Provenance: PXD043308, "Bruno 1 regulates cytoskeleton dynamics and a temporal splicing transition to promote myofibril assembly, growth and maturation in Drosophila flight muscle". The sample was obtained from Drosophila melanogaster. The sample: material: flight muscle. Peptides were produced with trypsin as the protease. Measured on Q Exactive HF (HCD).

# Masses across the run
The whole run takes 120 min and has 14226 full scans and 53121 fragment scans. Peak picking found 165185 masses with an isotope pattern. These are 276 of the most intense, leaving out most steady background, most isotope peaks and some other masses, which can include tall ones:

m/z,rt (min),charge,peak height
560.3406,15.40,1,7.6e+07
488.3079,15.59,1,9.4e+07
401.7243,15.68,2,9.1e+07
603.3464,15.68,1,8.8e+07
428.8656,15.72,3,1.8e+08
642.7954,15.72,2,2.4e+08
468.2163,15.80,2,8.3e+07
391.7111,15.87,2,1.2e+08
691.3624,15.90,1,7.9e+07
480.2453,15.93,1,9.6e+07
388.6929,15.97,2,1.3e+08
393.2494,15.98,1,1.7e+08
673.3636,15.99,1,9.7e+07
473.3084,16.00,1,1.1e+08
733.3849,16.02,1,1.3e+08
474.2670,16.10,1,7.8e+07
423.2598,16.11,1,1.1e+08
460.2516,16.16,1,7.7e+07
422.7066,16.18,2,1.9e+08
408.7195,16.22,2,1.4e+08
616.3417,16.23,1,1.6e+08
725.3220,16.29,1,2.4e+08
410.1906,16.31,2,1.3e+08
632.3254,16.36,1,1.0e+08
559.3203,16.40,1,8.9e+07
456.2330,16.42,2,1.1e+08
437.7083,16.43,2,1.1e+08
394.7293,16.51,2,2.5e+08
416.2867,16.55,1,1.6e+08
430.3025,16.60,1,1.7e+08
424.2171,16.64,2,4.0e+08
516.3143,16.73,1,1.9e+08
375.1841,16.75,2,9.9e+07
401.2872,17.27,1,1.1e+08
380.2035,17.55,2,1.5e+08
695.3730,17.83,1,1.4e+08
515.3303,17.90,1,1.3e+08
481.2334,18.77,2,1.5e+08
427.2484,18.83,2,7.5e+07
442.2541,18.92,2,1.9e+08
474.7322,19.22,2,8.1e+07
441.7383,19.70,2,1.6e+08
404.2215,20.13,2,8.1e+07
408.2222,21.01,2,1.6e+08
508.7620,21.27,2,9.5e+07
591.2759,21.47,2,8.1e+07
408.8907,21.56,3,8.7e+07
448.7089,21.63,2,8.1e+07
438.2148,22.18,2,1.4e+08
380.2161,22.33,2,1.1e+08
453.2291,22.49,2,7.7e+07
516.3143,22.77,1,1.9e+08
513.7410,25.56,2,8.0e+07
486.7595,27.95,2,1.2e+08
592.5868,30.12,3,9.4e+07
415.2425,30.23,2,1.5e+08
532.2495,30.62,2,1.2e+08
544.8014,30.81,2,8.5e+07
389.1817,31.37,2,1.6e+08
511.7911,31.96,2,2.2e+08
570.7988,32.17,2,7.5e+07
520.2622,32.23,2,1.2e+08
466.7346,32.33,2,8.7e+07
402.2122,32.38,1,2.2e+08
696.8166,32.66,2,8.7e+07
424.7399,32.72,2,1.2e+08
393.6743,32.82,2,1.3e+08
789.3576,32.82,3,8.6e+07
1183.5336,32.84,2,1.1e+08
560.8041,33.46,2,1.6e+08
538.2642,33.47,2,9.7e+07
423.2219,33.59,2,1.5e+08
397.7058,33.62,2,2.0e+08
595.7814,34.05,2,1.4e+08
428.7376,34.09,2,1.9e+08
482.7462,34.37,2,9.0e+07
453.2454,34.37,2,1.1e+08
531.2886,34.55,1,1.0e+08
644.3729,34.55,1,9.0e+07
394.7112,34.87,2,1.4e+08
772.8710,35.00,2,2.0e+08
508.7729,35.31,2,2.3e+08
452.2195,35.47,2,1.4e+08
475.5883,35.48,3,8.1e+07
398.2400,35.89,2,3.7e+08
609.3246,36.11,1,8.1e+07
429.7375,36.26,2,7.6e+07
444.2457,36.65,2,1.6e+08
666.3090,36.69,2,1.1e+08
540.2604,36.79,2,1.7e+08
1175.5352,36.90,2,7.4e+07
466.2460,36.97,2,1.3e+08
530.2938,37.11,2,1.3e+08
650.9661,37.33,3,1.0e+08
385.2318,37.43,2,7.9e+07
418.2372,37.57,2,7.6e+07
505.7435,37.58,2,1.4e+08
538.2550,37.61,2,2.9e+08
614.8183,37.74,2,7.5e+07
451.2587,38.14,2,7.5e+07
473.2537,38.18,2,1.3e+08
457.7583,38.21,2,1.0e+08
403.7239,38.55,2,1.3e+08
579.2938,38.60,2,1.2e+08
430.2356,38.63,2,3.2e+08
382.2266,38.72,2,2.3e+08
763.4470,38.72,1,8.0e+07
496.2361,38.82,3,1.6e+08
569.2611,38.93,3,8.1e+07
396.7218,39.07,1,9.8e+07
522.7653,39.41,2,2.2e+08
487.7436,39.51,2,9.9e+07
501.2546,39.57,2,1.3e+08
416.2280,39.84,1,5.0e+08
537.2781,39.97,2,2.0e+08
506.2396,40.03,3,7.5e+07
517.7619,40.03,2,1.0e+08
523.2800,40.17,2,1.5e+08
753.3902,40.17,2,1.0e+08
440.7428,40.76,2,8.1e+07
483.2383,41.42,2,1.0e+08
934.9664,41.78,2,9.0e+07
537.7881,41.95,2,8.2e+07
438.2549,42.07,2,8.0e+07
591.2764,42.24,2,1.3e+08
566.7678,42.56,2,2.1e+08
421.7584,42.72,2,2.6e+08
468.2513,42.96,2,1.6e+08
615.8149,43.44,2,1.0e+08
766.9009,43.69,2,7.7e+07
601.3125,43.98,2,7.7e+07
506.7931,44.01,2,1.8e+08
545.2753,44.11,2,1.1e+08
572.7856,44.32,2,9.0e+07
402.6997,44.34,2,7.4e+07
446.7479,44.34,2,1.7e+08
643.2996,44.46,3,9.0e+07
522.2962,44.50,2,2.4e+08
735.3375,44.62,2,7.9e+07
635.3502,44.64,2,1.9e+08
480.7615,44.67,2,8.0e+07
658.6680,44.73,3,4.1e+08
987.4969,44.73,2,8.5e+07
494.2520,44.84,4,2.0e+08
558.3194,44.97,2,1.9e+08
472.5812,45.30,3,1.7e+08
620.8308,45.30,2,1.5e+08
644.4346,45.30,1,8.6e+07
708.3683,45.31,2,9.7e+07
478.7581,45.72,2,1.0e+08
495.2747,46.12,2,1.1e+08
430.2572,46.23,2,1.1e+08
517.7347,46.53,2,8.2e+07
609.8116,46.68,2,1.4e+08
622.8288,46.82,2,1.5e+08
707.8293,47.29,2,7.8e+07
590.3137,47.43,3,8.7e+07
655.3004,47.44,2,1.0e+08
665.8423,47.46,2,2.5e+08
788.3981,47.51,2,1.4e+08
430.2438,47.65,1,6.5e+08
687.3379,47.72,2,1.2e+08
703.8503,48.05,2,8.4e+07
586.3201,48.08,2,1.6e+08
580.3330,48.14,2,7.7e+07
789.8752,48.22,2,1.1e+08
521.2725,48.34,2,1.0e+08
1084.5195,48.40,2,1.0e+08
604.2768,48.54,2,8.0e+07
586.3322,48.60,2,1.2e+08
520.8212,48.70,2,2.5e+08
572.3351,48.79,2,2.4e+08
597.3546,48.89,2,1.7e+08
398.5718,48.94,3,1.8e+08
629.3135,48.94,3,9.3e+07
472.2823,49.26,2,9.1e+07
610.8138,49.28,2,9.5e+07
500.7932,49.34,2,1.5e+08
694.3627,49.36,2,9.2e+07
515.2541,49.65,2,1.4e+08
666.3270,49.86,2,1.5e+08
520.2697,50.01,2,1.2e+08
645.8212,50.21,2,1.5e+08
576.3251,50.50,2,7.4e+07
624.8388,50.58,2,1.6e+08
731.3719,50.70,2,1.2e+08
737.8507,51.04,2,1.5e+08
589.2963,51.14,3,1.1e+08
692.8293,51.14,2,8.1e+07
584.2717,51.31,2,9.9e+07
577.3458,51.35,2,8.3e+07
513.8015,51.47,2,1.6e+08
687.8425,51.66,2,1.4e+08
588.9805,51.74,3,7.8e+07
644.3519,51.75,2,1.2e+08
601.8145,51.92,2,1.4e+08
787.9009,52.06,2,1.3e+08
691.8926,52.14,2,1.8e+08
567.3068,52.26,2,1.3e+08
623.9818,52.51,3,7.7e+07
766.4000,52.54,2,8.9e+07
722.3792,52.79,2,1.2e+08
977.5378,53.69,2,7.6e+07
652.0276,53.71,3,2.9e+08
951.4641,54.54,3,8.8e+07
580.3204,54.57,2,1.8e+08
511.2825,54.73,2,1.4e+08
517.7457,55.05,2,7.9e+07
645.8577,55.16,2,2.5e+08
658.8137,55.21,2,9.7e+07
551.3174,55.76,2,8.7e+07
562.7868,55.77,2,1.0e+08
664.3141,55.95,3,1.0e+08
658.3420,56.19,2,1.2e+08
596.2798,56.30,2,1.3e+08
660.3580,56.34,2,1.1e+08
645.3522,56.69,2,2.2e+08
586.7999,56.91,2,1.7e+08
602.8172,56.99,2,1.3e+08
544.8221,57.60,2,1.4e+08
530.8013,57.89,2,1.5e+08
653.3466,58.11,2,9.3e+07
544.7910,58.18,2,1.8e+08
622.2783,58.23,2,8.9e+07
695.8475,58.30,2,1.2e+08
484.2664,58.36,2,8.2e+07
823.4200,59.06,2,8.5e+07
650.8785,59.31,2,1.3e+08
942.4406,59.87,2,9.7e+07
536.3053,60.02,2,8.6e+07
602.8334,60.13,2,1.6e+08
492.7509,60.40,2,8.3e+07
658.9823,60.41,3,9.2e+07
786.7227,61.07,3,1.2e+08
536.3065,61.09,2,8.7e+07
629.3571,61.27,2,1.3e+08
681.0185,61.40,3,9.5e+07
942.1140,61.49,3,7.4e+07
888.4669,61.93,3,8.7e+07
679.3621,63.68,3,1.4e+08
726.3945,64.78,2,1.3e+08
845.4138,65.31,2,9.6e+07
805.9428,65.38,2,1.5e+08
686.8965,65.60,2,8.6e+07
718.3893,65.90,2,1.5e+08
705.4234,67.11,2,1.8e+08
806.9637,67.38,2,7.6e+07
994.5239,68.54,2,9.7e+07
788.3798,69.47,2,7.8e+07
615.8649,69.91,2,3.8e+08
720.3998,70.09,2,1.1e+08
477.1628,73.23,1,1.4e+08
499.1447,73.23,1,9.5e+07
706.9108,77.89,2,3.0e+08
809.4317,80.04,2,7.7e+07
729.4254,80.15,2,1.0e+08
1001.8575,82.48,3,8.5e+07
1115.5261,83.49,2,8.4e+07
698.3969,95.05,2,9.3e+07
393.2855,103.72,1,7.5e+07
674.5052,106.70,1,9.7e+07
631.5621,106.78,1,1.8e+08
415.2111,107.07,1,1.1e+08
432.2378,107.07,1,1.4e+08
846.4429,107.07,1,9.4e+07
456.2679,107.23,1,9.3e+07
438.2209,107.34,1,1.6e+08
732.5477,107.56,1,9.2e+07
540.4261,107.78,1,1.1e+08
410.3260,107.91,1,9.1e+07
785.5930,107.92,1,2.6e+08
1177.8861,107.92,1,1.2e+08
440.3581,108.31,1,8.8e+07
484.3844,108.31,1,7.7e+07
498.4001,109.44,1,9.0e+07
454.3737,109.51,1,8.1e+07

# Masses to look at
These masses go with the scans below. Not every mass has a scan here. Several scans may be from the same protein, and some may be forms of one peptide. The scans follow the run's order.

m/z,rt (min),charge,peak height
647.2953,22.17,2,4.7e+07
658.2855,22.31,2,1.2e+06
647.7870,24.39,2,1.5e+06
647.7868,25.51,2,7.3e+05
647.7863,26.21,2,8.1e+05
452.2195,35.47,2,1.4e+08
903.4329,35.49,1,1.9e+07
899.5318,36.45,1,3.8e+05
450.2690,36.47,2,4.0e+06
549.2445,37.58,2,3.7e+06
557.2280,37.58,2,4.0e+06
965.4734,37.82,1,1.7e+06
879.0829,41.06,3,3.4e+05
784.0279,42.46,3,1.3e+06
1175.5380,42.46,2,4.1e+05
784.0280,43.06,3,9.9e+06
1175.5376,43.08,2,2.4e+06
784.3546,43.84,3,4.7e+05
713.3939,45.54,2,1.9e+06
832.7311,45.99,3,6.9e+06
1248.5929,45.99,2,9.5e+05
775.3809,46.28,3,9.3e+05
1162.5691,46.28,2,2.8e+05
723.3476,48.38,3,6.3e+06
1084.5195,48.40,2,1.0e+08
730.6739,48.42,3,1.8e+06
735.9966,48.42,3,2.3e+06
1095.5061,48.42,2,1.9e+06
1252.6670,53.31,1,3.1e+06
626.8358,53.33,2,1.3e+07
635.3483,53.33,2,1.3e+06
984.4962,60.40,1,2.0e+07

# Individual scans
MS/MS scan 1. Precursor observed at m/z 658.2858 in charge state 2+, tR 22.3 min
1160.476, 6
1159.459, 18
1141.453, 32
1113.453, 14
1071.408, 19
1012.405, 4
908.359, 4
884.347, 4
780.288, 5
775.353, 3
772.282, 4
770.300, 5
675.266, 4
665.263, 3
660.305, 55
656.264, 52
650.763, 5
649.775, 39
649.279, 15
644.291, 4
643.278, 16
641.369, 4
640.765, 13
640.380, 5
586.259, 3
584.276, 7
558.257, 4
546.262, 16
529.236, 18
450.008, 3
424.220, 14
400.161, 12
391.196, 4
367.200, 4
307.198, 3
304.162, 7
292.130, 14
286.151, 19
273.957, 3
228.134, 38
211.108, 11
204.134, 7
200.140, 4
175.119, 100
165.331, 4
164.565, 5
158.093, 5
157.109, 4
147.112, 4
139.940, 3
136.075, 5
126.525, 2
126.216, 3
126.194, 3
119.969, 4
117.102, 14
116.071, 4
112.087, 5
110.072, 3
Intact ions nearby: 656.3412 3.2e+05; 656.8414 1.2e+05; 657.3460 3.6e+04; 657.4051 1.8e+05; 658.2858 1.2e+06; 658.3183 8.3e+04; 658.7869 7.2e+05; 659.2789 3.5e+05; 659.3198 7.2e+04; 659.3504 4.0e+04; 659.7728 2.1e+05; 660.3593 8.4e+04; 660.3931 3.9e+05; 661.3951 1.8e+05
Ion assignments: 175.119 [y(1)], 304.162 [y(2)], 546.262 [y(4)], 660.305 [y(5)], 228.134 [b(2)], 391.196 [b(3)], 656.264 [b(5)], 770.300 [b(6)], 884.347 [b(7)], 1012.405 [b(8)], 1141.453 [b(9)], 157.109 [y(1)-H2O], 158.093 [y(1)-NH3], 286.151 [y(2)-H2O], 529.236 [y(4)-NH3], 643.278 [y(5)-NH3], 780.288 [y(6)-NH3], 1071.408 [y(8)-NH3], 211.108 [b(2)-NH3], 200.140 [a(2)], 1113.453 [a(9)], 649.279 [parent-H2O^2+], 649.775 [parent-NH3^2+], 292.130 [internal-QY], 112.087 [imm(R-NH3)], 136.075 [imm(Y)]
Assignment: VQYQDNNQER and a sodium ion in place of a proton (+21.982 Da), position not fixed by the fragments
Posterior probability: 90%

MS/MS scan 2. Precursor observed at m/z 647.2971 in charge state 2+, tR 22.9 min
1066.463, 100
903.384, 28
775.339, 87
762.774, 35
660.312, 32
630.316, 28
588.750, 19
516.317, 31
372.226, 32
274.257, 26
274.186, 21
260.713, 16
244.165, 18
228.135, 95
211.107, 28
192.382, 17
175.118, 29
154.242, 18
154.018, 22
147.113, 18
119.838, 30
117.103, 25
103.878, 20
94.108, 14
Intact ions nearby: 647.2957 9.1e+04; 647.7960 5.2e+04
Against scan 1, this peptide measures about 21.98 Da lighter. Recurring here: that scan's b(2), y(1) and y(5).
Ion assignments: 175.118 [y(1)], 660.312 [y(5)], 775.339 [y(6)], 903.384 [y(7)], 1066.463 [y(8)], 228.135 [b(2)], 588.750 [y(9)-H2O^2+], 211.107 [b(2)-NH3]
Assignment: VQYQDNNQER
Posterior probability: 99%

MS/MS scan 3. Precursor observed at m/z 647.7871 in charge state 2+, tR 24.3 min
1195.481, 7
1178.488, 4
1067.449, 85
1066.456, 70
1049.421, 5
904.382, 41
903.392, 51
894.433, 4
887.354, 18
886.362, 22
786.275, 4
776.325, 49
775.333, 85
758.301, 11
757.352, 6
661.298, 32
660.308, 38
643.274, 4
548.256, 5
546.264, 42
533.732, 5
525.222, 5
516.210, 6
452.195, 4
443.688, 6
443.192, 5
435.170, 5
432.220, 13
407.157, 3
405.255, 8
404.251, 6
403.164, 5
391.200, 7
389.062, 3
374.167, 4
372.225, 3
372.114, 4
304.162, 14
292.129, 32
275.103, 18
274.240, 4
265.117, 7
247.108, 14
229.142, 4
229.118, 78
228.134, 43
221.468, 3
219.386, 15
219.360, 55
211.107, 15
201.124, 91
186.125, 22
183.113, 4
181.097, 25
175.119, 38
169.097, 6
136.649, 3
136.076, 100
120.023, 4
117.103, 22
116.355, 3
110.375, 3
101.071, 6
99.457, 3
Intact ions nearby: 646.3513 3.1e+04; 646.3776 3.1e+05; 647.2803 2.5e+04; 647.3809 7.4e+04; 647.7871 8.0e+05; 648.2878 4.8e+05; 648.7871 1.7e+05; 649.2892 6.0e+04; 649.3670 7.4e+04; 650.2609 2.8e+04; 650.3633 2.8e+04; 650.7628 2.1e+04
Compared with scan 2, the neutral mass is about 0.98 Da heavier. The peaks in common include scan 2's b(2), y(1), y(5) and y(6). Moved by the same mass: scan 2's y(7) to 904.382, y(8) to 1067.449.
Ion assignments: 175.119 [y(1)], 304.162 [y(2)], 432.220 [y(3)], 546.264 [y(4)], 660.308 [y(5)], 775.333 [y(6)], 904.382 [y(7)], 1067.449 [y(8)], 228.134 [b(2)], 391.200 [b(3)], 643.274 [y(5)-NH3], 758.301 [y(6)-NH3], 886.362 [y(7)-H2O], 887.354 [y(7)-NH3], 443.688 [y(7)-H2O^2+], 1049.421 [y(8)-H2O], 525.222 [y(8)-H2O^2+], 1178.488 [y(9)-NH3], 211.107 [b(2)-NH3], 374.167 [b(3)-NH3], 292.129 [internal-QY], 101.071 [imm(Q)], 136.076 [imm(Y)]
Assignment: VQYQ(deam)DNNQER
Posterior probability: 75%
Next best: VQ(deam)YQDNNQER (10%); VQYQDNNQER via the M+1 peak (5%); VQYQDN(deam)NQER (5%)

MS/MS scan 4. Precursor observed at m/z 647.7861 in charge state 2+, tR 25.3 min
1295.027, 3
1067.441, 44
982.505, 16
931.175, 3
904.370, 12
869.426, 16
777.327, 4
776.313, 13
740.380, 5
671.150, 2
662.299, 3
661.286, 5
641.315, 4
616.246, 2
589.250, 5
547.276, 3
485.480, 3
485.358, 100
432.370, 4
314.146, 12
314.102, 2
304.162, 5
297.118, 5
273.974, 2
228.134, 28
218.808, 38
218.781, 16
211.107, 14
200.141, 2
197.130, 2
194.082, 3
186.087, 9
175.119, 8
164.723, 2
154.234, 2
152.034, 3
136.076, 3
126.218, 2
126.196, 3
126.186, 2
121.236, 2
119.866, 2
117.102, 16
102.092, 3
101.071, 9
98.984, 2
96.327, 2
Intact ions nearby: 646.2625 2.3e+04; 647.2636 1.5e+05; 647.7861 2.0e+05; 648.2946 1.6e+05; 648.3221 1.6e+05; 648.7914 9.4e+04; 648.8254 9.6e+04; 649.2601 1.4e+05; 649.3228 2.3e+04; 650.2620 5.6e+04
Ion assignments: 175.119 [y(1)], 304.162 [y(2)], 661.286 [y(5)], 776.313 [y(6)], 904.370 [y(7)], 1067.441 [y(8)], 228.134 [b(2)], 589.250 [y(9)-H2O^2+], 211.107 [b(2)-NH3], 200.141 [a(2)], 101.071 [imm(Q)], 136.076 [imm(Y)]
Assignment: VQYQDN(deam)NQER
Posterior probability: 35%
Next best: VQYQDNNQ(deam)ER (30%); VQYQDNN(deam)QER (30%)
The doubt is over which residue is modified.

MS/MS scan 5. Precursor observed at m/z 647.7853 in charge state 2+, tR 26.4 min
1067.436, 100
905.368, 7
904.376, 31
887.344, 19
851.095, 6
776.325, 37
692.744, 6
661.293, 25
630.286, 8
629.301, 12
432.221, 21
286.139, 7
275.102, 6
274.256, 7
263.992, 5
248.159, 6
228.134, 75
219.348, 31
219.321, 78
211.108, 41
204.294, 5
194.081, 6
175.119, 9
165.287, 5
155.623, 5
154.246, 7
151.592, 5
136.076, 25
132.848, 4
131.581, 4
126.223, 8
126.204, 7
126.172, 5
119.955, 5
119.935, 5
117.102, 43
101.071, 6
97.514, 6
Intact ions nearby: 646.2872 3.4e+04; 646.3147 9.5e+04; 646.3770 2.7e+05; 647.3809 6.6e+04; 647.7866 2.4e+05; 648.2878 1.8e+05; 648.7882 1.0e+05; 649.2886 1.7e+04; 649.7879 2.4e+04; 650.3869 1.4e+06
Against scan 2, the neutral mass is about 0.98 Da heavier. The peaks in common include scan 2's b(2) and y(1). Moved by the same mass: that scan's y(5) to 661.293, y(6) to 776.325, y(7) to 904.376, y(8) to 1067.436.
Ion assignments: 175.119 [y(1)], 432.221 [y(3)], 661.293 [y(5)], 776.325 [y(6)], 904.376 [y(7)], 1067.436 [y(8)], 228.134 [b(2)], 887.344 [y(7)-NH3], 211.108 [b(2)-NH3], 101.071 [imm(Q)], 136.076 [imm(Y)]
Assignment: VQYQDNN(deam)QER
Posterior probability: 85%
Next best: VQYQDN(deam)NQER (15%)
The doubt is over which residue is modified.

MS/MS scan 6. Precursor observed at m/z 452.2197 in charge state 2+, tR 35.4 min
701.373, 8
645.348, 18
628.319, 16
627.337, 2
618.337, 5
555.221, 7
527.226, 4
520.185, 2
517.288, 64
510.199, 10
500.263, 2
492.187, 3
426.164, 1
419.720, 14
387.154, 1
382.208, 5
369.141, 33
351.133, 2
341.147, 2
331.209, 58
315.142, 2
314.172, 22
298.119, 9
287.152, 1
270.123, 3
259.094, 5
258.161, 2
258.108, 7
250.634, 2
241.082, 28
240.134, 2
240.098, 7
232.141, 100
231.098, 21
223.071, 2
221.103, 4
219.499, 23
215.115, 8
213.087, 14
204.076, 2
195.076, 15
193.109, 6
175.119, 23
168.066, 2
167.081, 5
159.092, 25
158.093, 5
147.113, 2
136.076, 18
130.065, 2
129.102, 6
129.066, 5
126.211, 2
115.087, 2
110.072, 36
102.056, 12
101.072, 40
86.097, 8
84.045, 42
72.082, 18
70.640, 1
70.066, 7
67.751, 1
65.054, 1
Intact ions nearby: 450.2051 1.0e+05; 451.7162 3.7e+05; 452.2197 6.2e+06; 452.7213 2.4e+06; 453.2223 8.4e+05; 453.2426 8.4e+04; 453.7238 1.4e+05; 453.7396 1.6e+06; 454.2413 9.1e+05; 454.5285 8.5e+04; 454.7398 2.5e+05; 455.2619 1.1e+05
Ion assignments: 175.119 [y(1)], 232.141 [y(2)], 331.209 [y(3)], 517.288 [y(4)], 645.348 [y(5)], 259.094 [b(2)], 387.154 [b(3)], 158.093 [y(1)-NH3], 215.115 [y(2)-NH3], 500.263 [y(4)-NH3], 250.634 [y(4)-NH3^2+], 628.319 [y(5)-NH3], 241.082 [b(2)-H2O], 369.141 [b(3)-H2O], 555.221 [b(4)-H2O], 102.056 [a(1)], 231.098 [a(2)], 240.098 [internal-EQ-H2O], 258.108 [internal-EQ], 72.082 [imm(V)], 84.045 [imm(E-H2O)], 101.072 [imm(Q)], 159.092 [imm(W)]
Assignment: EEQWVGR
Posterior probability: 99%

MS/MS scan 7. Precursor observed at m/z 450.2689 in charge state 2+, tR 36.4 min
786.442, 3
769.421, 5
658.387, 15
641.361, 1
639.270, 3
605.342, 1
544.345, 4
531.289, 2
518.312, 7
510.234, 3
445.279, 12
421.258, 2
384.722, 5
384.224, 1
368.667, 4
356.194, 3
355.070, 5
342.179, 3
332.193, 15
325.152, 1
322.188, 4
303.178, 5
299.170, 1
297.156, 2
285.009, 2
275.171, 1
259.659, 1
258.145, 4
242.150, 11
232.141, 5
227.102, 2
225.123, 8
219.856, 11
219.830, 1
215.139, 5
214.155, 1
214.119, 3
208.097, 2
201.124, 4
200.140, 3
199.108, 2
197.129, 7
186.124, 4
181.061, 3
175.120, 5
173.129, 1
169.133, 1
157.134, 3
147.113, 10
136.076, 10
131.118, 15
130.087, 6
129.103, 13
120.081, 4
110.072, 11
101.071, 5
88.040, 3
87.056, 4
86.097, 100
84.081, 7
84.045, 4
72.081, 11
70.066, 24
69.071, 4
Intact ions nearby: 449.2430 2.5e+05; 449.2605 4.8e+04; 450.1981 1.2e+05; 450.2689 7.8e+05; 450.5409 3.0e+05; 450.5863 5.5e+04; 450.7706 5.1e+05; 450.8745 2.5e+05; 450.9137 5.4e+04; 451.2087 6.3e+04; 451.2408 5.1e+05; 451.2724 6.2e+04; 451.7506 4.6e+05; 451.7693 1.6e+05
Ion assignments: 147.113 [y(1)], 275.171 [y(2)], 332.193 [y(3)], 445.279 [y(4)], 544.345 [y(5)], 658.387 [y(6)], 786.442 [y(7)], 242.150 [b(2)], 356.194 [b(3)], 129.103 [y(1)-H2O], 130.087 [y(1)-NH3], 258.145 [y(2)-NH3], 641.361 [y(6)-NH3], 769.421 [y(7)-NH3], 225.123 [b(2)-NH3], 214.155 [a(2)], 186.124 [internal-NV-CO], 214.119 [internal-NV], 299.170 [internal-LGQ], 342.179 [internal-QNV], 384.224 [internal-NVLG], 72.081 [imm(V)], 84.045 [imm(Q-NH3)], 84.081 [imm(K-NH3)], 86.097 [imm(L/I)], 87.056 [imm(N)], 101.071 [imm(Q)]
Assignment: IQNVLGQK
Posterior probability: 99%

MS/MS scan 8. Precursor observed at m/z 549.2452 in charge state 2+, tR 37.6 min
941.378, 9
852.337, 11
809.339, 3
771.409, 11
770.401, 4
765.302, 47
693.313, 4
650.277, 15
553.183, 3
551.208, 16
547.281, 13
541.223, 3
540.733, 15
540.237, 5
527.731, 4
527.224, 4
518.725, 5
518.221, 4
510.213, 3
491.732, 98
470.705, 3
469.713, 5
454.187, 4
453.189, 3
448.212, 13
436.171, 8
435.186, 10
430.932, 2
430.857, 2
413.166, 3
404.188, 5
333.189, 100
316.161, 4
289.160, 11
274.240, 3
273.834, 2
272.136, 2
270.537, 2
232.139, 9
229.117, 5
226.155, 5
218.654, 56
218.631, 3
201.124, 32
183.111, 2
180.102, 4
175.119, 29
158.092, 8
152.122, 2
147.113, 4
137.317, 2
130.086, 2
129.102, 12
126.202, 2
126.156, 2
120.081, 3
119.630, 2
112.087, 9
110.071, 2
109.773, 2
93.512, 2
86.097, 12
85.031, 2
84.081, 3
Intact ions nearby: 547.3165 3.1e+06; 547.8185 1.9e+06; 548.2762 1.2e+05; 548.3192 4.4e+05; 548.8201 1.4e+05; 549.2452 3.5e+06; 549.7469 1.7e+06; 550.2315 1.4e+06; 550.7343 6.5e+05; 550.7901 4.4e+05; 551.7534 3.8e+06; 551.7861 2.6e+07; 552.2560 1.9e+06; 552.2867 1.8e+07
Ion assignments: 175.119 [y(1)], 232.139 [y(2)], 333.189 [y(3)], 448.212 [y(4)], 547.281 [y(5)], 435.186 [y(8)^2+], 491.732 [y(9)^2+], 229.117 [b(2)], 551.208 [b(5)], 650.277 [b(6)], 765.302 [b(7)], 158.092 [y(1)-NH3], 316.161 [y(3)-NH3], 852.337 [y(8)-NH3], 201.124 [a(2)], 540.237 [parent-H2O^2+], 540.733 [parent-NH3^2+], 86.097 [imm(L/I)], 112.087 [imm(R-NH3)]
Assignment: DLGQDVDTGR with a sodium ion in place of a proton (+21.982 Da) (unlocalised)
Posterior probability: 90%

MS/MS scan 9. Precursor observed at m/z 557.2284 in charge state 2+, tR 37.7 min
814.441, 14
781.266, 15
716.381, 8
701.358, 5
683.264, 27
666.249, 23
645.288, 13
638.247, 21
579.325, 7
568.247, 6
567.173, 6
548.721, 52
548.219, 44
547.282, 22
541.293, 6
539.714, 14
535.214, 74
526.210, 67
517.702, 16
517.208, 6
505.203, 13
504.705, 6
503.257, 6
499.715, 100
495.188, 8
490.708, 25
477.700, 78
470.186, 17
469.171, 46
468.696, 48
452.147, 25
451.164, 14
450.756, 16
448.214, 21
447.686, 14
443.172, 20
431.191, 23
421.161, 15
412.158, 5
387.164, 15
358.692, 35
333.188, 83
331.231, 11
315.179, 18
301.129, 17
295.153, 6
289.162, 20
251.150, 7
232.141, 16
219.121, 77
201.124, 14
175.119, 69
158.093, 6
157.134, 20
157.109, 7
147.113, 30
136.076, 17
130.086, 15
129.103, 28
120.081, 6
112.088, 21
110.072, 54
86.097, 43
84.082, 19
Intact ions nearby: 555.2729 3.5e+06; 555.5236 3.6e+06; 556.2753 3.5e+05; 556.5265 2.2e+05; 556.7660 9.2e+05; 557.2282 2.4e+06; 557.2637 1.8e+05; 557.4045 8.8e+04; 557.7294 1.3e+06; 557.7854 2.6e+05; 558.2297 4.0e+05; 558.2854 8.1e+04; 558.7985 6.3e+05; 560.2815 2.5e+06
Ion assignments: no ion series assigned
Assignment: no confident match

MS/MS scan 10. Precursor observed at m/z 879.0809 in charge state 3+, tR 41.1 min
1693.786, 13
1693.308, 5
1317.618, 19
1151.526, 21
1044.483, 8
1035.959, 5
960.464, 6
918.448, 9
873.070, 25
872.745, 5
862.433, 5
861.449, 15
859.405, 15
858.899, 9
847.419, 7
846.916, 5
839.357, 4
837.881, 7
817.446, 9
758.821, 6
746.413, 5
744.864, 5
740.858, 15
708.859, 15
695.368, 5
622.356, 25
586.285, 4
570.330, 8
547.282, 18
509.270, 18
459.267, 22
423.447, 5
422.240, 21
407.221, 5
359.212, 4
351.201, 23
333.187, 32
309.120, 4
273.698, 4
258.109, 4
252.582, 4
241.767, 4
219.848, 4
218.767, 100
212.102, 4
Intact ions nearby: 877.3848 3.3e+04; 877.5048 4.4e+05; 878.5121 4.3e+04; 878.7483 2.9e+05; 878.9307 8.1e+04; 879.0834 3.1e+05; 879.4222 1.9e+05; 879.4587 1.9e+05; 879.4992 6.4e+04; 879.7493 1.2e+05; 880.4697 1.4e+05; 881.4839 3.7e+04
Ion assignments: 333.187 [y(3)], 547.282 [y(5)], 960.464 [y(9)], 744.864 [y(13)^2+], 858.899 [y(15)^2+], 918.448 [b(7)], 837.881 [b(13)^2+], 1044.483 [b(17)^2+], 1151.526 [b(19)^2+], 1035.959 [b(17)-NH3^2+], 872.745 [parent-H2O^3+], 873.070 [parent-NH3^3+], 1317.618 [parent^2+], 859.405 [y(15)^2+ iso1]
Assignment: QRVQYQDNNQERDLGQDVDTGR via the M+1 peak
Posterior probability: 60%
Next best: something unlisted (40%)

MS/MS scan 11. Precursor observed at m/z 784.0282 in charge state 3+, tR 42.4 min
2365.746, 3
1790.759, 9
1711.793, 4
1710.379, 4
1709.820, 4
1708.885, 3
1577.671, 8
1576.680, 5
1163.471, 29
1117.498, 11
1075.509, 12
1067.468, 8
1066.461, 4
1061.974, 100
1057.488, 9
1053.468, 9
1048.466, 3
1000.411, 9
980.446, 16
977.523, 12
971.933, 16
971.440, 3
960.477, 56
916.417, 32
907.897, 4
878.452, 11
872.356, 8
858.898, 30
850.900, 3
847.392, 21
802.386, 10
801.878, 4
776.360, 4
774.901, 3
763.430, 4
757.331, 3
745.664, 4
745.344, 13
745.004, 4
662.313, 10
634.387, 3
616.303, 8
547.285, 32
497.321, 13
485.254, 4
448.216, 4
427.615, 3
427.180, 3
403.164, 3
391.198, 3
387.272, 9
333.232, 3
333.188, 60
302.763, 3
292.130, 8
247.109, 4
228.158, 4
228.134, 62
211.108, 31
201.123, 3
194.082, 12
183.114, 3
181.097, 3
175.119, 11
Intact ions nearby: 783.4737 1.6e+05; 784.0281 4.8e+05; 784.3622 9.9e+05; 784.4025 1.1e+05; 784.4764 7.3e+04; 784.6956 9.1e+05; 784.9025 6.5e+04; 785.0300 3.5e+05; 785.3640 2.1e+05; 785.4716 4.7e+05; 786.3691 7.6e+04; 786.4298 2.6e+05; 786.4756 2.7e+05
Relative to scan 1, the neutral mass is about 1034.51 Da heavier. Shared peaks include scan 1's b(2), b(3) and y(1).
Ion assignments: 175.119 [y(1)], 333.188 [y(3)], 448.216 [y(4)], 547.285 [y(5)], 662.313 [y(6)], 847.392 [y(8)], 960.477 [y(9)], 1075.509 [y(10)], 616.303 [y(11)^2+], 801.878 [y(14)^2+], 858.898 [y(15)^2+], 916.417 [y(16)^2+], 980.446 [y(17)^2+], 1061.974 [y(18)^2+], 228.134 [b(2)], 391.198 [b(3)], 1057.488 [y(10)-H2O], 907.897 [y(16)-NH3^2+], 971.440 [y(17)-H2O^2+], 971.933 [y(17)-NH3^2+], 1053.468 [y(18)-NH3^2+], 1117.498 [y(19)-NH3^2+], 211.108 [b(2)-NH3], 292.130 [internal-QY]
Assignment: VQYQDNNQERDLGQDVDTGR
Posterior probability: 99%

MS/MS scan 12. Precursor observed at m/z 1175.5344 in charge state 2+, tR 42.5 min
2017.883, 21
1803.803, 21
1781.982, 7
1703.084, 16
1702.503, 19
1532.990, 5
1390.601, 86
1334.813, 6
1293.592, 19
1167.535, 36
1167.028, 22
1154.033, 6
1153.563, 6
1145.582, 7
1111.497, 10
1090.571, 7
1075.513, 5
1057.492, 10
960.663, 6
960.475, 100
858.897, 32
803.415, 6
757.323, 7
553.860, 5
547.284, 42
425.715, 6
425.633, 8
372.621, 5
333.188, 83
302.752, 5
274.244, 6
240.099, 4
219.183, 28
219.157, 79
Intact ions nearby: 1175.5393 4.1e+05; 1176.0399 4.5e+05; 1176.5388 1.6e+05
Same neutral mass as scan 11, at another charge and at about the same time. Recurring here: scan 11's y(3), y(5), y(9), y(10) and y(15)^2+.
Ion assignments: 333.188 [y(3)], 547.284 [y(5)], 960.475 [y(9)], 1075.513 [y(10)], 858.897 [y(15)^2+], 1390.601 [b(11)], 1803.803 [b(15)], 2017.883 [b(17)], 1057.492 [y(10)-H2O], 1167.028 [parent-NH3^2+], 1167.535 [parent-NH3^2+ iso1]
Assignment: VQYQDNNQERDLGQDVDTGR
Posterior probability: 90%

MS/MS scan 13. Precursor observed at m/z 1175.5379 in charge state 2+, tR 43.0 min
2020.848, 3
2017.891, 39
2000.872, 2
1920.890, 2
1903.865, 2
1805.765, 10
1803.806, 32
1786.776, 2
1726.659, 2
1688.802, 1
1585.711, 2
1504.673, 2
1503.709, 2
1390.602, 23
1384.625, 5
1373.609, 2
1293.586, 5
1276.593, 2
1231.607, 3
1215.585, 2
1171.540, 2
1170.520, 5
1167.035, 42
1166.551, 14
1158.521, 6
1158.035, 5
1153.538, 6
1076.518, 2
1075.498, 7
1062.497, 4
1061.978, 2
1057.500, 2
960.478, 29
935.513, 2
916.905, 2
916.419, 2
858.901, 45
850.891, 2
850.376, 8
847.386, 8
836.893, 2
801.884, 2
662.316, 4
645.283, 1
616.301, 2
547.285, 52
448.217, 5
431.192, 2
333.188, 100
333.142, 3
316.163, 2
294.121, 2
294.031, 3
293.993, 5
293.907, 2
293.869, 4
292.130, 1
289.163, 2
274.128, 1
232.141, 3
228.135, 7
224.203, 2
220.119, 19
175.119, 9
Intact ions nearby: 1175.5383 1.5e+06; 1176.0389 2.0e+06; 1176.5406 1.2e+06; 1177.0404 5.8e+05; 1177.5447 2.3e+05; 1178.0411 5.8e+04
The same neutral mass as scan 11, at another charge. Shared peaks include scan 11's y(8), y(9), y(10), y(11)^2+, y(14)^2+, y(15)^2+, y(16)^2+ and y(18)^2+.
Ion assignments: 175.119 [y(1)], 232.141 [y(2)], 333.188 [y(3)], 448.217 [y(4)], 547.285 [y(5)], 662.316 [y(6)], 847.386 [y(8)], 960.478 [y(9)], 1075.498 [y(10)], 1231.607 [y(11)], 616.301 [y(11)^2+], 801.884 [y(14)^2+], 858.901 [y(15)^2+], 916.419 [y(16)^2+], 1061.978 [y(18)^2+], 228.135 [b(2)], 1390.602 [b(11)], 1803.806 [b(15)], 2017.891 [b(17)], 316.163 [y(3)-NH3], 431.192 [y(4)-NH3], 645.283 [y(6)-NH3], 1057.500 [y(10)-H2O], 1585.711 [y(14)-NH3], 850.376 [y(15)-NH3^2+], 1786.776 [b(15)-NH3], 2000.872 [b(17)-NH3], 1166.551 [parent-H2O^2+], 1167.035 [parent-NH3^2+], 292.130 [internal-QY]
Assignment: VQYQDNNQERDLGQDVDTGR
Posterior probability: 99%

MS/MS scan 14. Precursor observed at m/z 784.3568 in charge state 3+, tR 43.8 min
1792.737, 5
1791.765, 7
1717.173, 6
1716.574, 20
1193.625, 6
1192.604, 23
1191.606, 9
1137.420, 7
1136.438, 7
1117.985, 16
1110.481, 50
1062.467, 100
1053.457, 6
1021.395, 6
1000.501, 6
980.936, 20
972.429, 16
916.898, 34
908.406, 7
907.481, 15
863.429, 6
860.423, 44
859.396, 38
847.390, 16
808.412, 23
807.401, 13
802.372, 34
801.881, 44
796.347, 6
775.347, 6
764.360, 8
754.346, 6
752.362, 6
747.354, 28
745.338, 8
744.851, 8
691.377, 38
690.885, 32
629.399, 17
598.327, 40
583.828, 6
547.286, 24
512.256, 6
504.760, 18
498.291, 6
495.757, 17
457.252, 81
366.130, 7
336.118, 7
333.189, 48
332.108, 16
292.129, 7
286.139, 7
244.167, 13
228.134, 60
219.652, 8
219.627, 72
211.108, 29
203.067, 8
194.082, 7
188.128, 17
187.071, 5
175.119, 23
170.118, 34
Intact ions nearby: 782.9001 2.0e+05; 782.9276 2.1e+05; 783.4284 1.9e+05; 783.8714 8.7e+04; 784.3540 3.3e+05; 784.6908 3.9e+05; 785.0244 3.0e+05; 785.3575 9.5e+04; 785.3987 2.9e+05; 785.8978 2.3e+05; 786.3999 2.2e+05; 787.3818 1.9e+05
Compared with scan 11, this peptide measures about 0.99 Da heavier. The peaks in common include scan 11's b(2), y(1), y(3), y(5), y(8) and y(14)^2+. Moved by the same mass, divided by the ion's charge: that scan's y(15)^2+ to 859.396, y(16)^2+ to 916.898, y(17)^2+ to 980.936, y(18)^2+ to 1062.467.
Ion assignments: 175.119 [y(1)], 333.189 [y(3)], 547.286 [y(5)], 847.390 [y(8)], 744.851 [y(13)^2+], 801.881 [y(14)^2+], 859.396 [y(15)^2+], 916.898 [y(16)^2+], 980.936 [y(17)^2+], 1062.467 [y(18)^2+], 228.134 [b(2)], 908.406 [y(16)-NH3^2+], 972.429 [y(17)-NH3^2+], 1053.457 [y(18)-H2O^2+], 1117.985 [y(19)-NH3^2+], 211.108 [b(2)-NH3], 286.139 [internal-DLG]
Assignment: VQYQDN(deam)NQERDLGQDVDTGR
Posterior probability: 50%
Next best: VQYQDNN(deam)QERDLGQDVDTGR (35%); VQYQDNNQ(deam)ERDLGQDVDTGR (10%)
The doubt is over which residue is modified.

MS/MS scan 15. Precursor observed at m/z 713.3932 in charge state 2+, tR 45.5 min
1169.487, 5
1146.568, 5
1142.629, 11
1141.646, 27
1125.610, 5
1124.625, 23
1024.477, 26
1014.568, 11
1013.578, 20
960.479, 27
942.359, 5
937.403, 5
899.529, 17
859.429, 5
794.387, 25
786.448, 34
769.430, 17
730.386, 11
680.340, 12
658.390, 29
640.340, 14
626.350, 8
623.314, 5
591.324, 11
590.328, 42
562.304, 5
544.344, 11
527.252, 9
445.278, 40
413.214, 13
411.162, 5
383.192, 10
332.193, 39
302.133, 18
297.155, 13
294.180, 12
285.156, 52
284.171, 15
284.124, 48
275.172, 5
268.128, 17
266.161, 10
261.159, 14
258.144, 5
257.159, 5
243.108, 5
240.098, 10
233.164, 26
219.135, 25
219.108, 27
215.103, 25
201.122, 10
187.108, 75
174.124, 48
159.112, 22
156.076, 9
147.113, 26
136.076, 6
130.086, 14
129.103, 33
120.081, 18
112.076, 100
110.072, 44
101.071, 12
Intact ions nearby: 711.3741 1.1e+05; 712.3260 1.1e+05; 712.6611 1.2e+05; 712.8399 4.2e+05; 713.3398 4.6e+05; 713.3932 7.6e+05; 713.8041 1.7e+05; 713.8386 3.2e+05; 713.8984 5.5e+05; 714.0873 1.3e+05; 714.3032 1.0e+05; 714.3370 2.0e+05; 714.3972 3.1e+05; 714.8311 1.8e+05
Compared with scan 7, the neutral mass is about 526.25 Da heavier. Shared peaks include scan 7's y(1), y(2), y(3), y(4), y(5), y(6) and y(7).
Ion assignments: 147.113 [y(1)], 275.172 [y(2)], 332.193 [y(3)], 445.278 [y(4)], 544.344 [y(5)], 658.390 [y(6)], 786.448 [y(7)], 899.529 [y(8)], 1013.578 [y(9)], 1141.646 [y(10)], 285.156 [b(2)], 413.214 [b(3)], 527.252 [b(4)], 640.340 [b(5)], 130.086 [y(1)-NH3], 258.144 [y(2)-NH3], 769.430 [y(7)-NH3], 268.128 [b(2)-NH3], 623.314 [b(5)-NH3], 129.103 [a(1)], 257.159 [a(2)], 101.071 [imm(Q)]
Assignment: K(fo)QQNIQNVLGQK
Posterior probability: 90%

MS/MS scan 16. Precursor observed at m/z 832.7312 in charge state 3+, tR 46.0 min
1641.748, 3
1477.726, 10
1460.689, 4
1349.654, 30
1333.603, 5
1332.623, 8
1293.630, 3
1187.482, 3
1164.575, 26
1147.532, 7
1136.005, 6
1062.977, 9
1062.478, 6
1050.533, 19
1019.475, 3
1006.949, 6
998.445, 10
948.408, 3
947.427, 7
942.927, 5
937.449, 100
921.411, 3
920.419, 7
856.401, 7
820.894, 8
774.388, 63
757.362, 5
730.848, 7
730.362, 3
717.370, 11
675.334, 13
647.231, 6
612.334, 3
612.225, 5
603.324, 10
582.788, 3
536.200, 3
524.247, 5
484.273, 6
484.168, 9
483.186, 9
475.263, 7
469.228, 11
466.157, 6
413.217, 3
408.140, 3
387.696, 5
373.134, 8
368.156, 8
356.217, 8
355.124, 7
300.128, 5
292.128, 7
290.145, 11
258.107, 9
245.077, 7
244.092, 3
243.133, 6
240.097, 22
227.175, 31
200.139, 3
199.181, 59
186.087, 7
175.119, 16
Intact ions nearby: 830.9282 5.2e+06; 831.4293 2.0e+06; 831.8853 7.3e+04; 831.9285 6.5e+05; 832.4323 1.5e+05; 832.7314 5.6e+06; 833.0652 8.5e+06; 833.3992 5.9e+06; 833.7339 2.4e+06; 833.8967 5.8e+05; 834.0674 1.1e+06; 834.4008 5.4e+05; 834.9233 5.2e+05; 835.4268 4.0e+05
Ion assignments: 175.119 [y(1)], 290.145 [y(2)], 475.263 [y(3)], 603.324 [y(4)], 717.370 [y(5)], 774.388 [y(6)], 387.696 [y(6)^2+], 937.449 [y(7)], 469.228 [y(7)^2+], 1050.533 [y(8)], 1164.575 [y(9)], 582.788 [y(9)^2+], 1349.654 [y(11)], 675.334 [y(11)^2+], 1477.726 [y(12)], 820.894 [y(13)^2+], 942.927 [y(15)^2+], 1006.949 [y(16)^2+], 227.175 [b(2)], 356.217 [b(3)], 484.273 [b(4)], 612.334 [b(5)], 856.401 [b(7)], 1019.475 [b(8)], 1147.532 [b(9)], 1332.623 [b(11)], 757.362 [y(6)-NH3], 920.419 [y(7)-NH3], 1460.689 [y(12)-NH3], 730.362 [y(12)-H2O^2+], 730.848 [y(12)-NH3^2+], 998.445 [y(16)-NH3^2+], 1062.478 [y(17)-NH3^2+], 199.181 [a(2)], 186.087 [internal-QG], 240.097 [internal-EQ-H2O], 243.133 [internal-LE], 244.092 [internal-QD], 245.077 [internal-DE], 258.107 [internal-EQ], 292.128 [internal-YQ], 300.128 [internal-GQN], 355.124 [internal-QDE-H2O], 373.134 [internal-QDE], 408.140 [internal-DEY], 413.217 [internal-GQNI], 536.200 [internal-QDEY], 1062.977 [y(17)-NH3^2+ iso1]
Assignment: LLEQQDEYQGQNIYGNQK(cam)DR
Posterior probability: 90%

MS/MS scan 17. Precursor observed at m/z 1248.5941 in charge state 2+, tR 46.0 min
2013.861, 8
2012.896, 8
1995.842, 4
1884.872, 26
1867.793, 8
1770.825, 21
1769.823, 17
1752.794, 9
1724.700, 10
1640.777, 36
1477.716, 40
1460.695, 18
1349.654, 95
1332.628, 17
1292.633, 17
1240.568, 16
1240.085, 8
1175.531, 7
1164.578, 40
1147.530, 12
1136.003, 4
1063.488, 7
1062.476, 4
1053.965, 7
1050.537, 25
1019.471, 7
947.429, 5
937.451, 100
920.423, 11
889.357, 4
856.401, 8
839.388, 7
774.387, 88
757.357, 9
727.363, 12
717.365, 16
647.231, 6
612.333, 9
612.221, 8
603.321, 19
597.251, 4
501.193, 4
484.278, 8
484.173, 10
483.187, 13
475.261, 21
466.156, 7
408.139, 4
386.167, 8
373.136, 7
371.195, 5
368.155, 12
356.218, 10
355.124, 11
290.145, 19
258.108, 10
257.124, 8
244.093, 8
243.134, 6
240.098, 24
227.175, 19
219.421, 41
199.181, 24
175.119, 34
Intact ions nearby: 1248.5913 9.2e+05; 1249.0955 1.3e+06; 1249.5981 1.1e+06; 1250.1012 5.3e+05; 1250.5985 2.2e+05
The same neutral mass as scan 16, in a different charge state and at about the same time. Shared peaks include scan 16's y(4), y(5), y(6), y(7), y(8), y(9), y(11) and y(12).
Ion assignments: 175.119 [y(1)], 290.145 [y(2)], 475.261 [y(3)], 603.321 [y(4)], 717.365 [y(5)], 774.387 [y(6)], 937.451 [y(7)], 1050.537 [y(8)], 1164.578 [y(9)], 1292.633 [y(10)], 1349.654 [y(11)], 1477.716 [y(12)], 1640.777 [y(13)], 1769.823 [y(14)], 2012.896 [y(16)], 227.175 [b(2)], 356.218 [b(3)], 484.278 [b(4)], 612.333 [b(5)], 727.363 [b(6)], 856.401 [b(7)], 1019.471 [b(8)], 1147.530 [b(9)], 757.357 [y(6)-NH3], 920.423 [y(7)-NH3], 1460.695 [y(12)-NH3], 1752.794 [y(14)-NH3], 1062.476 [y(17)-NH3^2+], 839.388 [b(7)-NH3], 199.181 [a(2)], 1240.085 [parent-NH3^2+], 240.098 [internal-EQ-H2O], 243.134 [internal-LE], 244.093 [internal-QD], 257.124 [internal-QQ], 258.108 [internal-EQ], 355.124 [internal-QDE-H2O], 368.155 [internal-EQQ-H2O], 371.195 [internal-LEQ], 373.136 [internal-QDE], 386.167 [internal-EQQ], 408.139 [internal-DEY], 501.193 [internal-EQQD], 1770.825 [y(14) iso1]
Assignment: LLEQQDEYQGQNIYGNQK(cam)DR
Posterior probability: 90%

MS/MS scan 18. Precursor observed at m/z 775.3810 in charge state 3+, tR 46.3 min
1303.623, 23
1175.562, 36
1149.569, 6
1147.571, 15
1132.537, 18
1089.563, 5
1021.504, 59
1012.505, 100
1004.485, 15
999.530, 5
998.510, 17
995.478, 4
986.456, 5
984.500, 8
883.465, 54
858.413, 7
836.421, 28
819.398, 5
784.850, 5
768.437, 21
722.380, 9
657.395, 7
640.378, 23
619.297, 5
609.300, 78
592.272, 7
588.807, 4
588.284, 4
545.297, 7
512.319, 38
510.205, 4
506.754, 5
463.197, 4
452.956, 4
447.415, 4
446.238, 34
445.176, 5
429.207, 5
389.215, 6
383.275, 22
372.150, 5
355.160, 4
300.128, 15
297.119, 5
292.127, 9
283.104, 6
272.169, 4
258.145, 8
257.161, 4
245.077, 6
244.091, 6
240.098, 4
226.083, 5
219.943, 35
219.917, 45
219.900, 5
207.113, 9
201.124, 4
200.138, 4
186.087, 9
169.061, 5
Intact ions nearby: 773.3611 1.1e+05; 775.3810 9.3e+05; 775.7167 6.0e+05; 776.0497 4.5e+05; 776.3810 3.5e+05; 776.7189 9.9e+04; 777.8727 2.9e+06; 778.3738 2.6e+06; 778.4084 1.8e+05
Ion assignments: 389.215 [y(3)], 446.238 [y(4)], 609.300 [y(5)], 722.380 [y(6)], 836.421 [y(7)], 1021.504 [y(9)], 1149.569 [y(10)], 383.275 [b(3)], 512.319 [b(4)], 640.378 [b(5)], 768.437 [b(6)], 883.465 [b(7)], 1012.505 [b(8)], 506.754 [b(8)^2+], 1175.562 [b(9)], 588.284 [b(9)^2+], 1303.623 [b(10)], 858.413 [b(14)^2+], 257.161 [y(2)-H2O], 258.145 [y(2)-NH3], 429.207 [y(4)-NH3], 592.272 [y(5)-NH3], 819.398 [y(7)-NH3], 1004.485 [y(9)-NH3], 1132.537 [y(10)-NH3], 995.478 [b(8)-NH3], 1147.571 [a(9)], 186.087 [internal-QG], 244.091 [internal-QD], 245.077 [internal-DE], 292.127 [internal-YQ], 300.128 [internal-GQN], 372.150 [internal-QQD]
Assignment: RLLEQQDEYQGQNIYGNQK
Posterior probability: 99%

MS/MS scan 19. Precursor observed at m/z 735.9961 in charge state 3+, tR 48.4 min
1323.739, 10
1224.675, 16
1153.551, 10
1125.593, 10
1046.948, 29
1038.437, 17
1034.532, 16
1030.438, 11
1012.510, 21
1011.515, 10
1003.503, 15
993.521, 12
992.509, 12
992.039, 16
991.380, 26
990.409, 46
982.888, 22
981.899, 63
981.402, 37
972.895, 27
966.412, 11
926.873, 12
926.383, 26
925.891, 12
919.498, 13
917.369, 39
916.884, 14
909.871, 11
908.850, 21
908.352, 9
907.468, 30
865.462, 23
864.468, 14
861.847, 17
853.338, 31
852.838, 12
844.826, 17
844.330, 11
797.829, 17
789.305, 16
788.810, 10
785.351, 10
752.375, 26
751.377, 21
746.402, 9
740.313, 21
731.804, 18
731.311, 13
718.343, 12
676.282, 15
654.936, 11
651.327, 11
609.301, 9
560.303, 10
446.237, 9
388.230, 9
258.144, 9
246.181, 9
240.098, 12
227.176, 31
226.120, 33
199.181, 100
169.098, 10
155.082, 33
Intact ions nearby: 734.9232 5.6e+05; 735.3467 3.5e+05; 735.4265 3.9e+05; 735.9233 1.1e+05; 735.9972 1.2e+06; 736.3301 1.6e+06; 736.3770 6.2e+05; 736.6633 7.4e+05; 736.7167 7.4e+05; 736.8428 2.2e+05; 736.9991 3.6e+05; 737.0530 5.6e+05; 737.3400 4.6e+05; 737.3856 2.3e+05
Ion assignments: 446.237 [y(4)], 609.301 [y(5)], 740.313 [y(12)^2+], 797.829 [y(13)^2+], 925.891 [y(15)^2+], 990.409 [y(16)^2+], 1046.948 [y(17)^2+], 227.176 [b(2)], 258.144 [y(2)-NH3], 731.311 [y(12)-H2O^2+], 731.804 [y(12)-NH3^2+], 853.338 [y(14)-NH3^2+], 916.884 [y(15)-H2O^2+], 917.369 [y(15)-NH3^2+], 981.402 [y(16)-H2O^2+], 981.899 [y(16)-NH3^2+], 1038.437 [y(17)-NH3^2+], 199.181 [a(2)]
Assignment: LLEQQDEYQGQNIYGNQK plus a calcium ion in place of two protons (+37.947 Da), site not determined
Posterior probability: 40%
Next best: something unlisted (60%)

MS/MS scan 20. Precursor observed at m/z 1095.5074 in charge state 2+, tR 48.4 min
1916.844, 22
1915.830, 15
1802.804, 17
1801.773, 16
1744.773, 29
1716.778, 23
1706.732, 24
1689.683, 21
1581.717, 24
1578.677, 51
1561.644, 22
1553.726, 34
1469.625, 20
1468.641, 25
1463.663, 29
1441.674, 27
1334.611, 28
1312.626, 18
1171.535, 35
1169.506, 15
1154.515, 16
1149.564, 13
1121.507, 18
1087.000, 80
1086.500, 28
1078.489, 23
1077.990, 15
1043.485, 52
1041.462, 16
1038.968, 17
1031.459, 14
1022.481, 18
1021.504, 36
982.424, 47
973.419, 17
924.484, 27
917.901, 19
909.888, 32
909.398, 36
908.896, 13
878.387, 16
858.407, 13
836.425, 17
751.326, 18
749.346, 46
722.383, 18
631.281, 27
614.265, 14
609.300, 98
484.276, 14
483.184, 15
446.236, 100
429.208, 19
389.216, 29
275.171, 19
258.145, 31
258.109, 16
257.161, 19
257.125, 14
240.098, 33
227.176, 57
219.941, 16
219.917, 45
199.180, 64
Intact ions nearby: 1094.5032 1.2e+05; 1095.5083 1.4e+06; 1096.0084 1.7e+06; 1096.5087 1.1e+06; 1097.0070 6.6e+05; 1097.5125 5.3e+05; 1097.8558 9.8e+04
Compared with scan 18, the neutral mass is about 134.12 Da lighter. Recurring here: that scan's y(3), y(4), y(5), y(6), y(7), y(9) and y(10). Shifted by that mass: scan 18's b(7) to 749.346 (b(6) here), b(8) to 878.387 (b(7) here), b(9) to 1041.462 (b(8) here), b(10) to 1169.506 (b(9) here).
Ion assignments: 275.171 [y(2)], 389.216 [y(3)], 446.236 [y(4)], 609.300 [y(5)], 722.383 [y(6)], 836.425 [y(7)], 1021.504 [y(9)], 1149.564 [y(10)], 1312.626 [y(11)], 1441.674 [y(12)], 1578.677 [y(13)], 1706.732 [y(14)], 917.901 [y(15)^2+], 982.424 [y(16)^2+], 1038.968 [y(17)^2+], 227.176 [b(2)], 484.276 [b(4)], 749.346 [b(6)], 878.387 [b(7)], 1041.462 [b(8)], 1169.506 [b(9)], 1468.641 [b(12)], 1581.717 [b(13)], 1744.773 [b(14)], 1915.830 [b(16)], 257.161 [y(2)-H2O], 258.145 [y(2)-NH3], 429.208 [y(4)-NH3], 1561.644 [y(13)-NH3], 908.896 [y(15)-H2O^2+], 909.398 [y(15)-NH3^2+], 973.419 [y(16)-H2O^2+], 199.180 [a(2)], 1553.726 [a(13)], 1716.778 [a(14)], 1086.500 [parent-H2O^2+], 1087.000 [parent-NH3^2+], 240.098 [internal-EQ-H2O], 257.125 [internal-QQ], 258.109 [internal-EQ], 1916.844 [b(16) iso1]
Assignment: LLEQQDEYQGQNIYGNQK with a sodium ion in place of a proton (+21.982 Da) (unlocalised)
Posterior probability: 90%

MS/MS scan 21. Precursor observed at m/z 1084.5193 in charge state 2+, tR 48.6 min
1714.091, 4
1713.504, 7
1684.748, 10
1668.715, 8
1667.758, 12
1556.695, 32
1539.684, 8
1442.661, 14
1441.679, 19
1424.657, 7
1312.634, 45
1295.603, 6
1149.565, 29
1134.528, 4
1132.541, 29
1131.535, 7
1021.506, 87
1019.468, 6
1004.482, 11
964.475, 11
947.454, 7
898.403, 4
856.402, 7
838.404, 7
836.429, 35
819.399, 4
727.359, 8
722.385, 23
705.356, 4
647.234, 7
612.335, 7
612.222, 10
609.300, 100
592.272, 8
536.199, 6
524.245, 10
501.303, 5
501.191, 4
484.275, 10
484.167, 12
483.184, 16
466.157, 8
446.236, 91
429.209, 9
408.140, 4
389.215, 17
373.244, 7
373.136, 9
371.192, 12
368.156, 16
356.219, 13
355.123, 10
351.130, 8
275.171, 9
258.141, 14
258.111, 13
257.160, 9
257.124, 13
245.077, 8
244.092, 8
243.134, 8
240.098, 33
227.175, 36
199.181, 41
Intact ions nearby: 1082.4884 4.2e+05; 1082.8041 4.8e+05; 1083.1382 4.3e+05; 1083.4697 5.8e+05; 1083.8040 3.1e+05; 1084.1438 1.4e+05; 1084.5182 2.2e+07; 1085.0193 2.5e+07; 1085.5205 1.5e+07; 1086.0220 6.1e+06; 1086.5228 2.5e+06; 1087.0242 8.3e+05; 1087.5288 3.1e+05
Against scan 20, this peptide measures about 21.98 Da lighter. Recurring here: that scan's y(4), y(5), y(6), y(7), y(9), y(10), y(11) and y(12). Shifted by that mass: that scan's b(6) to 727.359, b(7) to 856.402, b(8) to 1019.468, y(13) to 1556.695, y(14) to 1684.748.
Ion assignments: 275.171 [y(2)], 389.215 [y(3)], 446.236 [y(4)], 609.300 [y(5)], 722.385 [y(6)], 836.429 [y(7)], 964.475 [y(8)], 1021.506 [y(9)], 1149.565 [y(10)], 1312.634 [y(11)], 1441.679 [y(12)], 1556.695 [y(13)], 1684.748 [y(14)], 227.175 [b(2)], 356.219 [b(3)], 484.275 [b(4)], 612.335 [b(5)], 727.359 [b(6)], 856.402 [b(7)], 1019.468 [b(8)], 257.160 [y(2)-H2O], 258.141 [y(2)-NH3], 429.209 [y(4)-NH3], 592.272 [y(5)-NH3], 705.356 [y(6)-NH3], 819.399 [y(7)-NH3], 947.454 [y(8)-NH3], 1004.482 [y(9)-NH3], 1132.541 [y(10)-NH3], 1295.603 [y(11)-NH3], 1424.657 [y(12)-NH3], 1539.684 [y(13)-NH3], 898.403 [y(15)-NH3^2+], 838.404 [b(7)-H2O], 199.181 [a(2)], 243.134 [internal-LE], 244.092 [internal-QD], 245.077 [internal-DE], 257.124 [internal-QQ], 355.123 [internal-QDE-H2O], 371.192 [internal-LEQ], 373.136 [internal-QDE], 408.140 [internal-DEY], 501.191 [internal-EQQD], 536.199 [internal-QDEY]
Assignment: LLEQQDEYQGQNIYGNQK
Posterior probability: 99%

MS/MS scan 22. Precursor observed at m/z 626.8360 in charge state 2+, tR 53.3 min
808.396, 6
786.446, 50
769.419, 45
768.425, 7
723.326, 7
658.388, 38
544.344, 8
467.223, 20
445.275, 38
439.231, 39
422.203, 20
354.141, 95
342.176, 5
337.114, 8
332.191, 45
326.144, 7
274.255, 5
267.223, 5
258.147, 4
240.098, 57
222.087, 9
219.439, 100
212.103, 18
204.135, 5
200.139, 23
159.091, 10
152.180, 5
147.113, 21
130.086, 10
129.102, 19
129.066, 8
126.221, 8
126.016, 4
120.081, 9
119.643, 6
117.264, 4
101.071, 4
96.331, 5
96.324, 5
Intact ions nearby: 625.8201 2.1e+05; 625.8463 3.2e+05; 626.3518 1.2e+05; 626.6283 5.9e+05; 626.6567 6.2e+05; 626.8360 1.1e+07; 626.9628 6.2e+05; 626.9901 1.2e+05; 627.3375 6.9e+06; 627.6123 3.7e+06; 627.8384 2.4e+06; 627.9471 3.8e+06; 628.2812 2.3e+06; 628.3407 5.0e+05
Relative to scan 7, this peptide measures about 353.13 Da heavier. The peaks in common include that scan's y(1), y(3), y(4), y(5), y(6) and y(7).
Ion assignments: 147.113 [y(1)], 332.191 [y(3)], 445.275 [y(4)], 544.344 [y(5)], 658.388 [y(6)], 786.446 [y(7)], 240.098 [b(2)], 354.141 [b(3)], 467.223 [b(4)], 808.396 [b(7)], 129.102 [y(1)-H2O], 130.086 [y(1)-NH3], 258.147 [y(2)-NH3], 769.419 [y(7)-NH3], 222.087 [b(2)-H2O], 337.114 [b(3)-NH3], 212.103 [a(2)], 326.144 [a(3)], 439.231 [a(4)], 342.176 [internal-QNV], 101.071 [imm(Q)]
Assignment: (pyro)-QQNIQNVLGQK
Posterior probability: 99%

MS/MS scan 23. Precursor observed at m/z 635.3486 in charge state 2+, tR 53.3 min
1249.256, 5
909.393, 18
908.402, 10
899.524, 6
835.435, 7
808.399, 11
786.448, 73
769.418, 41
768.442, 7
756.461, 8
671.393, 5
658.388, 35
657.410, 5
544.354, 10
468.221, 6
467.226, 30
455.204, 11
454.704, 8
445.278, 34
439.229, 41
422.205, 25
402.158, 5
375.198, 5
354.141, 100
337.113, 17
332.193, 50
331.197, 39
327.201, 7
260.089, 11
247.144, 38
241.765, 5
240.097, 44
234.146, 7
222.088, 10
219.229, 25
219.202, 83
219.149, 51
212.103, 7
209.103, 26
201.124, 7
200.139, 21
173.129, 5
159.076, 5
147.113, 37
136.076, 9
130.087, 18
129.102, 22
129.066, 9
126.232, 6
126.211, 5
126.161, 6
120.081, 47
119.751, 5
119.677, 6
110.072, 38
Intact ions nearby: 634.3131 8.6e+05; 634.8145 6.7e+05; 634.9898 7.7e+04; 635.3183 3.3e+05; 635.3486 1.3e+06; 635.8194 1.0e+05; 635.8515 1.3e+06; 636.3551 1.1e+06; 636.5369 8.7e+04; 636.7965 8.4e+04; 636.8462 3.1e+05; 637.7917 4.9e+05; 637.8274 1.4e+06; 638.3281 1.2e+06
Relative to scan 22, this peptide measures about 17.03 Da heavier. The peaks in common include that scan's y(1), y(3), y(4), y(6) and y(7).
Ion assignments: 147.113 [y(1)], 332.193 [y(3)], 445.278 [y(4)], 658.388 [y(6)], 786.448 [y(7)], 899.524 [y(8)], 129.102 [y(1)-H2O], 130.087 [y(1)-NH3], 769.418 [y(7)-NH3], 240.097 [b(2)-NH3], 354.141 [b(3)-NH3], 467.226 [b(4)-NH3], 808.399 [b(7)-NH3], 327.201 [internal-NVL]
Assignment: QQNIQNVLGQK
Posterior probability: 99%

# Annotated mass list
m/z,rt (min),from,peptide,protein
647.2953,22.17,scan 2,VQYQDNNQER,Fbp1
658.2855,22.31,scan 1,VQYQDNNQER with a sodium ion in place of a proton (+21.982 Da); the site is not settled,Fbp1
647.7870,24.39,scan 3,VQYQ(deam)DNNQER (modification uncertain),Fbp1
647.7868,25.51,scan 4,VQYQDN(deam)NQER (site uncertain),Fbp1
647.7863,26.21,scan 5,VQYQDNN(deam)QER (site uncertain),Fbp1
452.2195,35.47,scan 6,EEQWVGR,Fbp1
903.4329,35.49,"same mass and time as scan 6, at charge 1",EEQWVGR,Fbp1
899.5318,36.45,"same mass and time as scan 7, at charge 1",IQNVLGQK,Fbp1
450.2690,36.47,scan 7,IQNVLGQK,Fbp1
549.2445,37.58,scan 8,DLGQDVDTGR with a sodium ion in place of a proton (+21.982 Da) (unlocalised),Fbp1
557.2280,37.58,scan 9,unknown,-
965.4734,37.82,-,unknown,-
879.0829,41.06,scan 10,QRVQYQDNNQERDLGQDVDTGR via the M+1 peak (uncertain),"Fbp1, if the peptide is right"
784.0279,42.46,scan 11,VQYQDNNQERDLGQDVDTGR,Fbp1
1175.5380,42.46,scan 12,VQYQDNNQERDLGQDVDTGR,Fbp1
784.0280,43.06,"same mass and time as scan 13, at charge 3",VQYQDNNQERDLGQDVDTGR,Fbp1
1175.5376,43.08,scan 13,VQYQDNNQERDLGQDVDTGR,Fbp1
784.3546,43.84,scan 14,VQYQDN(deam)NQERDLGQDVDTGR (site uncertain),Fbp1
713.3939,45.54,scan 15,K(fo)QQNIQNVLGQK,Fbp1
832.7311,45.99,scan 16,LLEQQDEYQGQNIYGNQK(cam)DR,Fbp1
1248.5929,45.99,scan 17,LLEQQDEYQGQNIYGNQK(cam)DR,Fbp1
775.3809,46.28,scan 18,RLLEQQDEYQGQNIYGNQK,Fbp1
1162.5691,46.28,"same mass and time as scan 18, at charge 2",RLLEQQDEYQGQNIYGNQK,Fbp1
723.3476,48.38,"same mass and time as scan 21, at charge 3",LLEQQDEYQGQNIYGNQK,Fbp1
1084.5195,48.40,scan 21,LLEQQDEYQGQNIYGNQK,Fbp1
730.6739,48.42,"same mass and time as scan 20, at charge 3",LLEQQDEYQGQNIYGNQK with a sodium ion in place of a proton (+21.982 Da); the site is not settled,Fbp1
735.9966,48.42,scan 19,"LLEQQDEYQGQNIYGNQK plus a calcium ion in place of two protons (+37.947 Da), site not determined (only a guess)","Fbp1, if the peptide is right"
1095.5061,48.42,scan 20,"LLEQQDEYQGQNIYGNQK and a sodium ion in place of a proton (+21.982 Da), position not fixed by the fragments",Fbp1
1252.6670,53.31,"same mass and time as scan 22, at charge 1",(pyro)-QQNIQNVLGQK,Fbp1
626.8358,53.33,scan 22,(pyro)-QQNIQNVLGQK,Fbp1
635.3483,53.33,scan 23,QQNIQNVLGQK,Fbp1
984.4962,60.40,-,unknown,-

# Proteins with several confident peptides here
- Scans 1, 2, 3, 4, 5, 6, 7, 8, 11, 12, 13, 14, 15, 16, 17, 18, 20, 21, 22 and 23: 10 peptides of Fat-body protein 1 (Fbp1, Q04691). These scans cover residues 228-239, 295-301, 304-323 and 331-351 of its 1029 residues. Scans 10 and 19 may belong here too.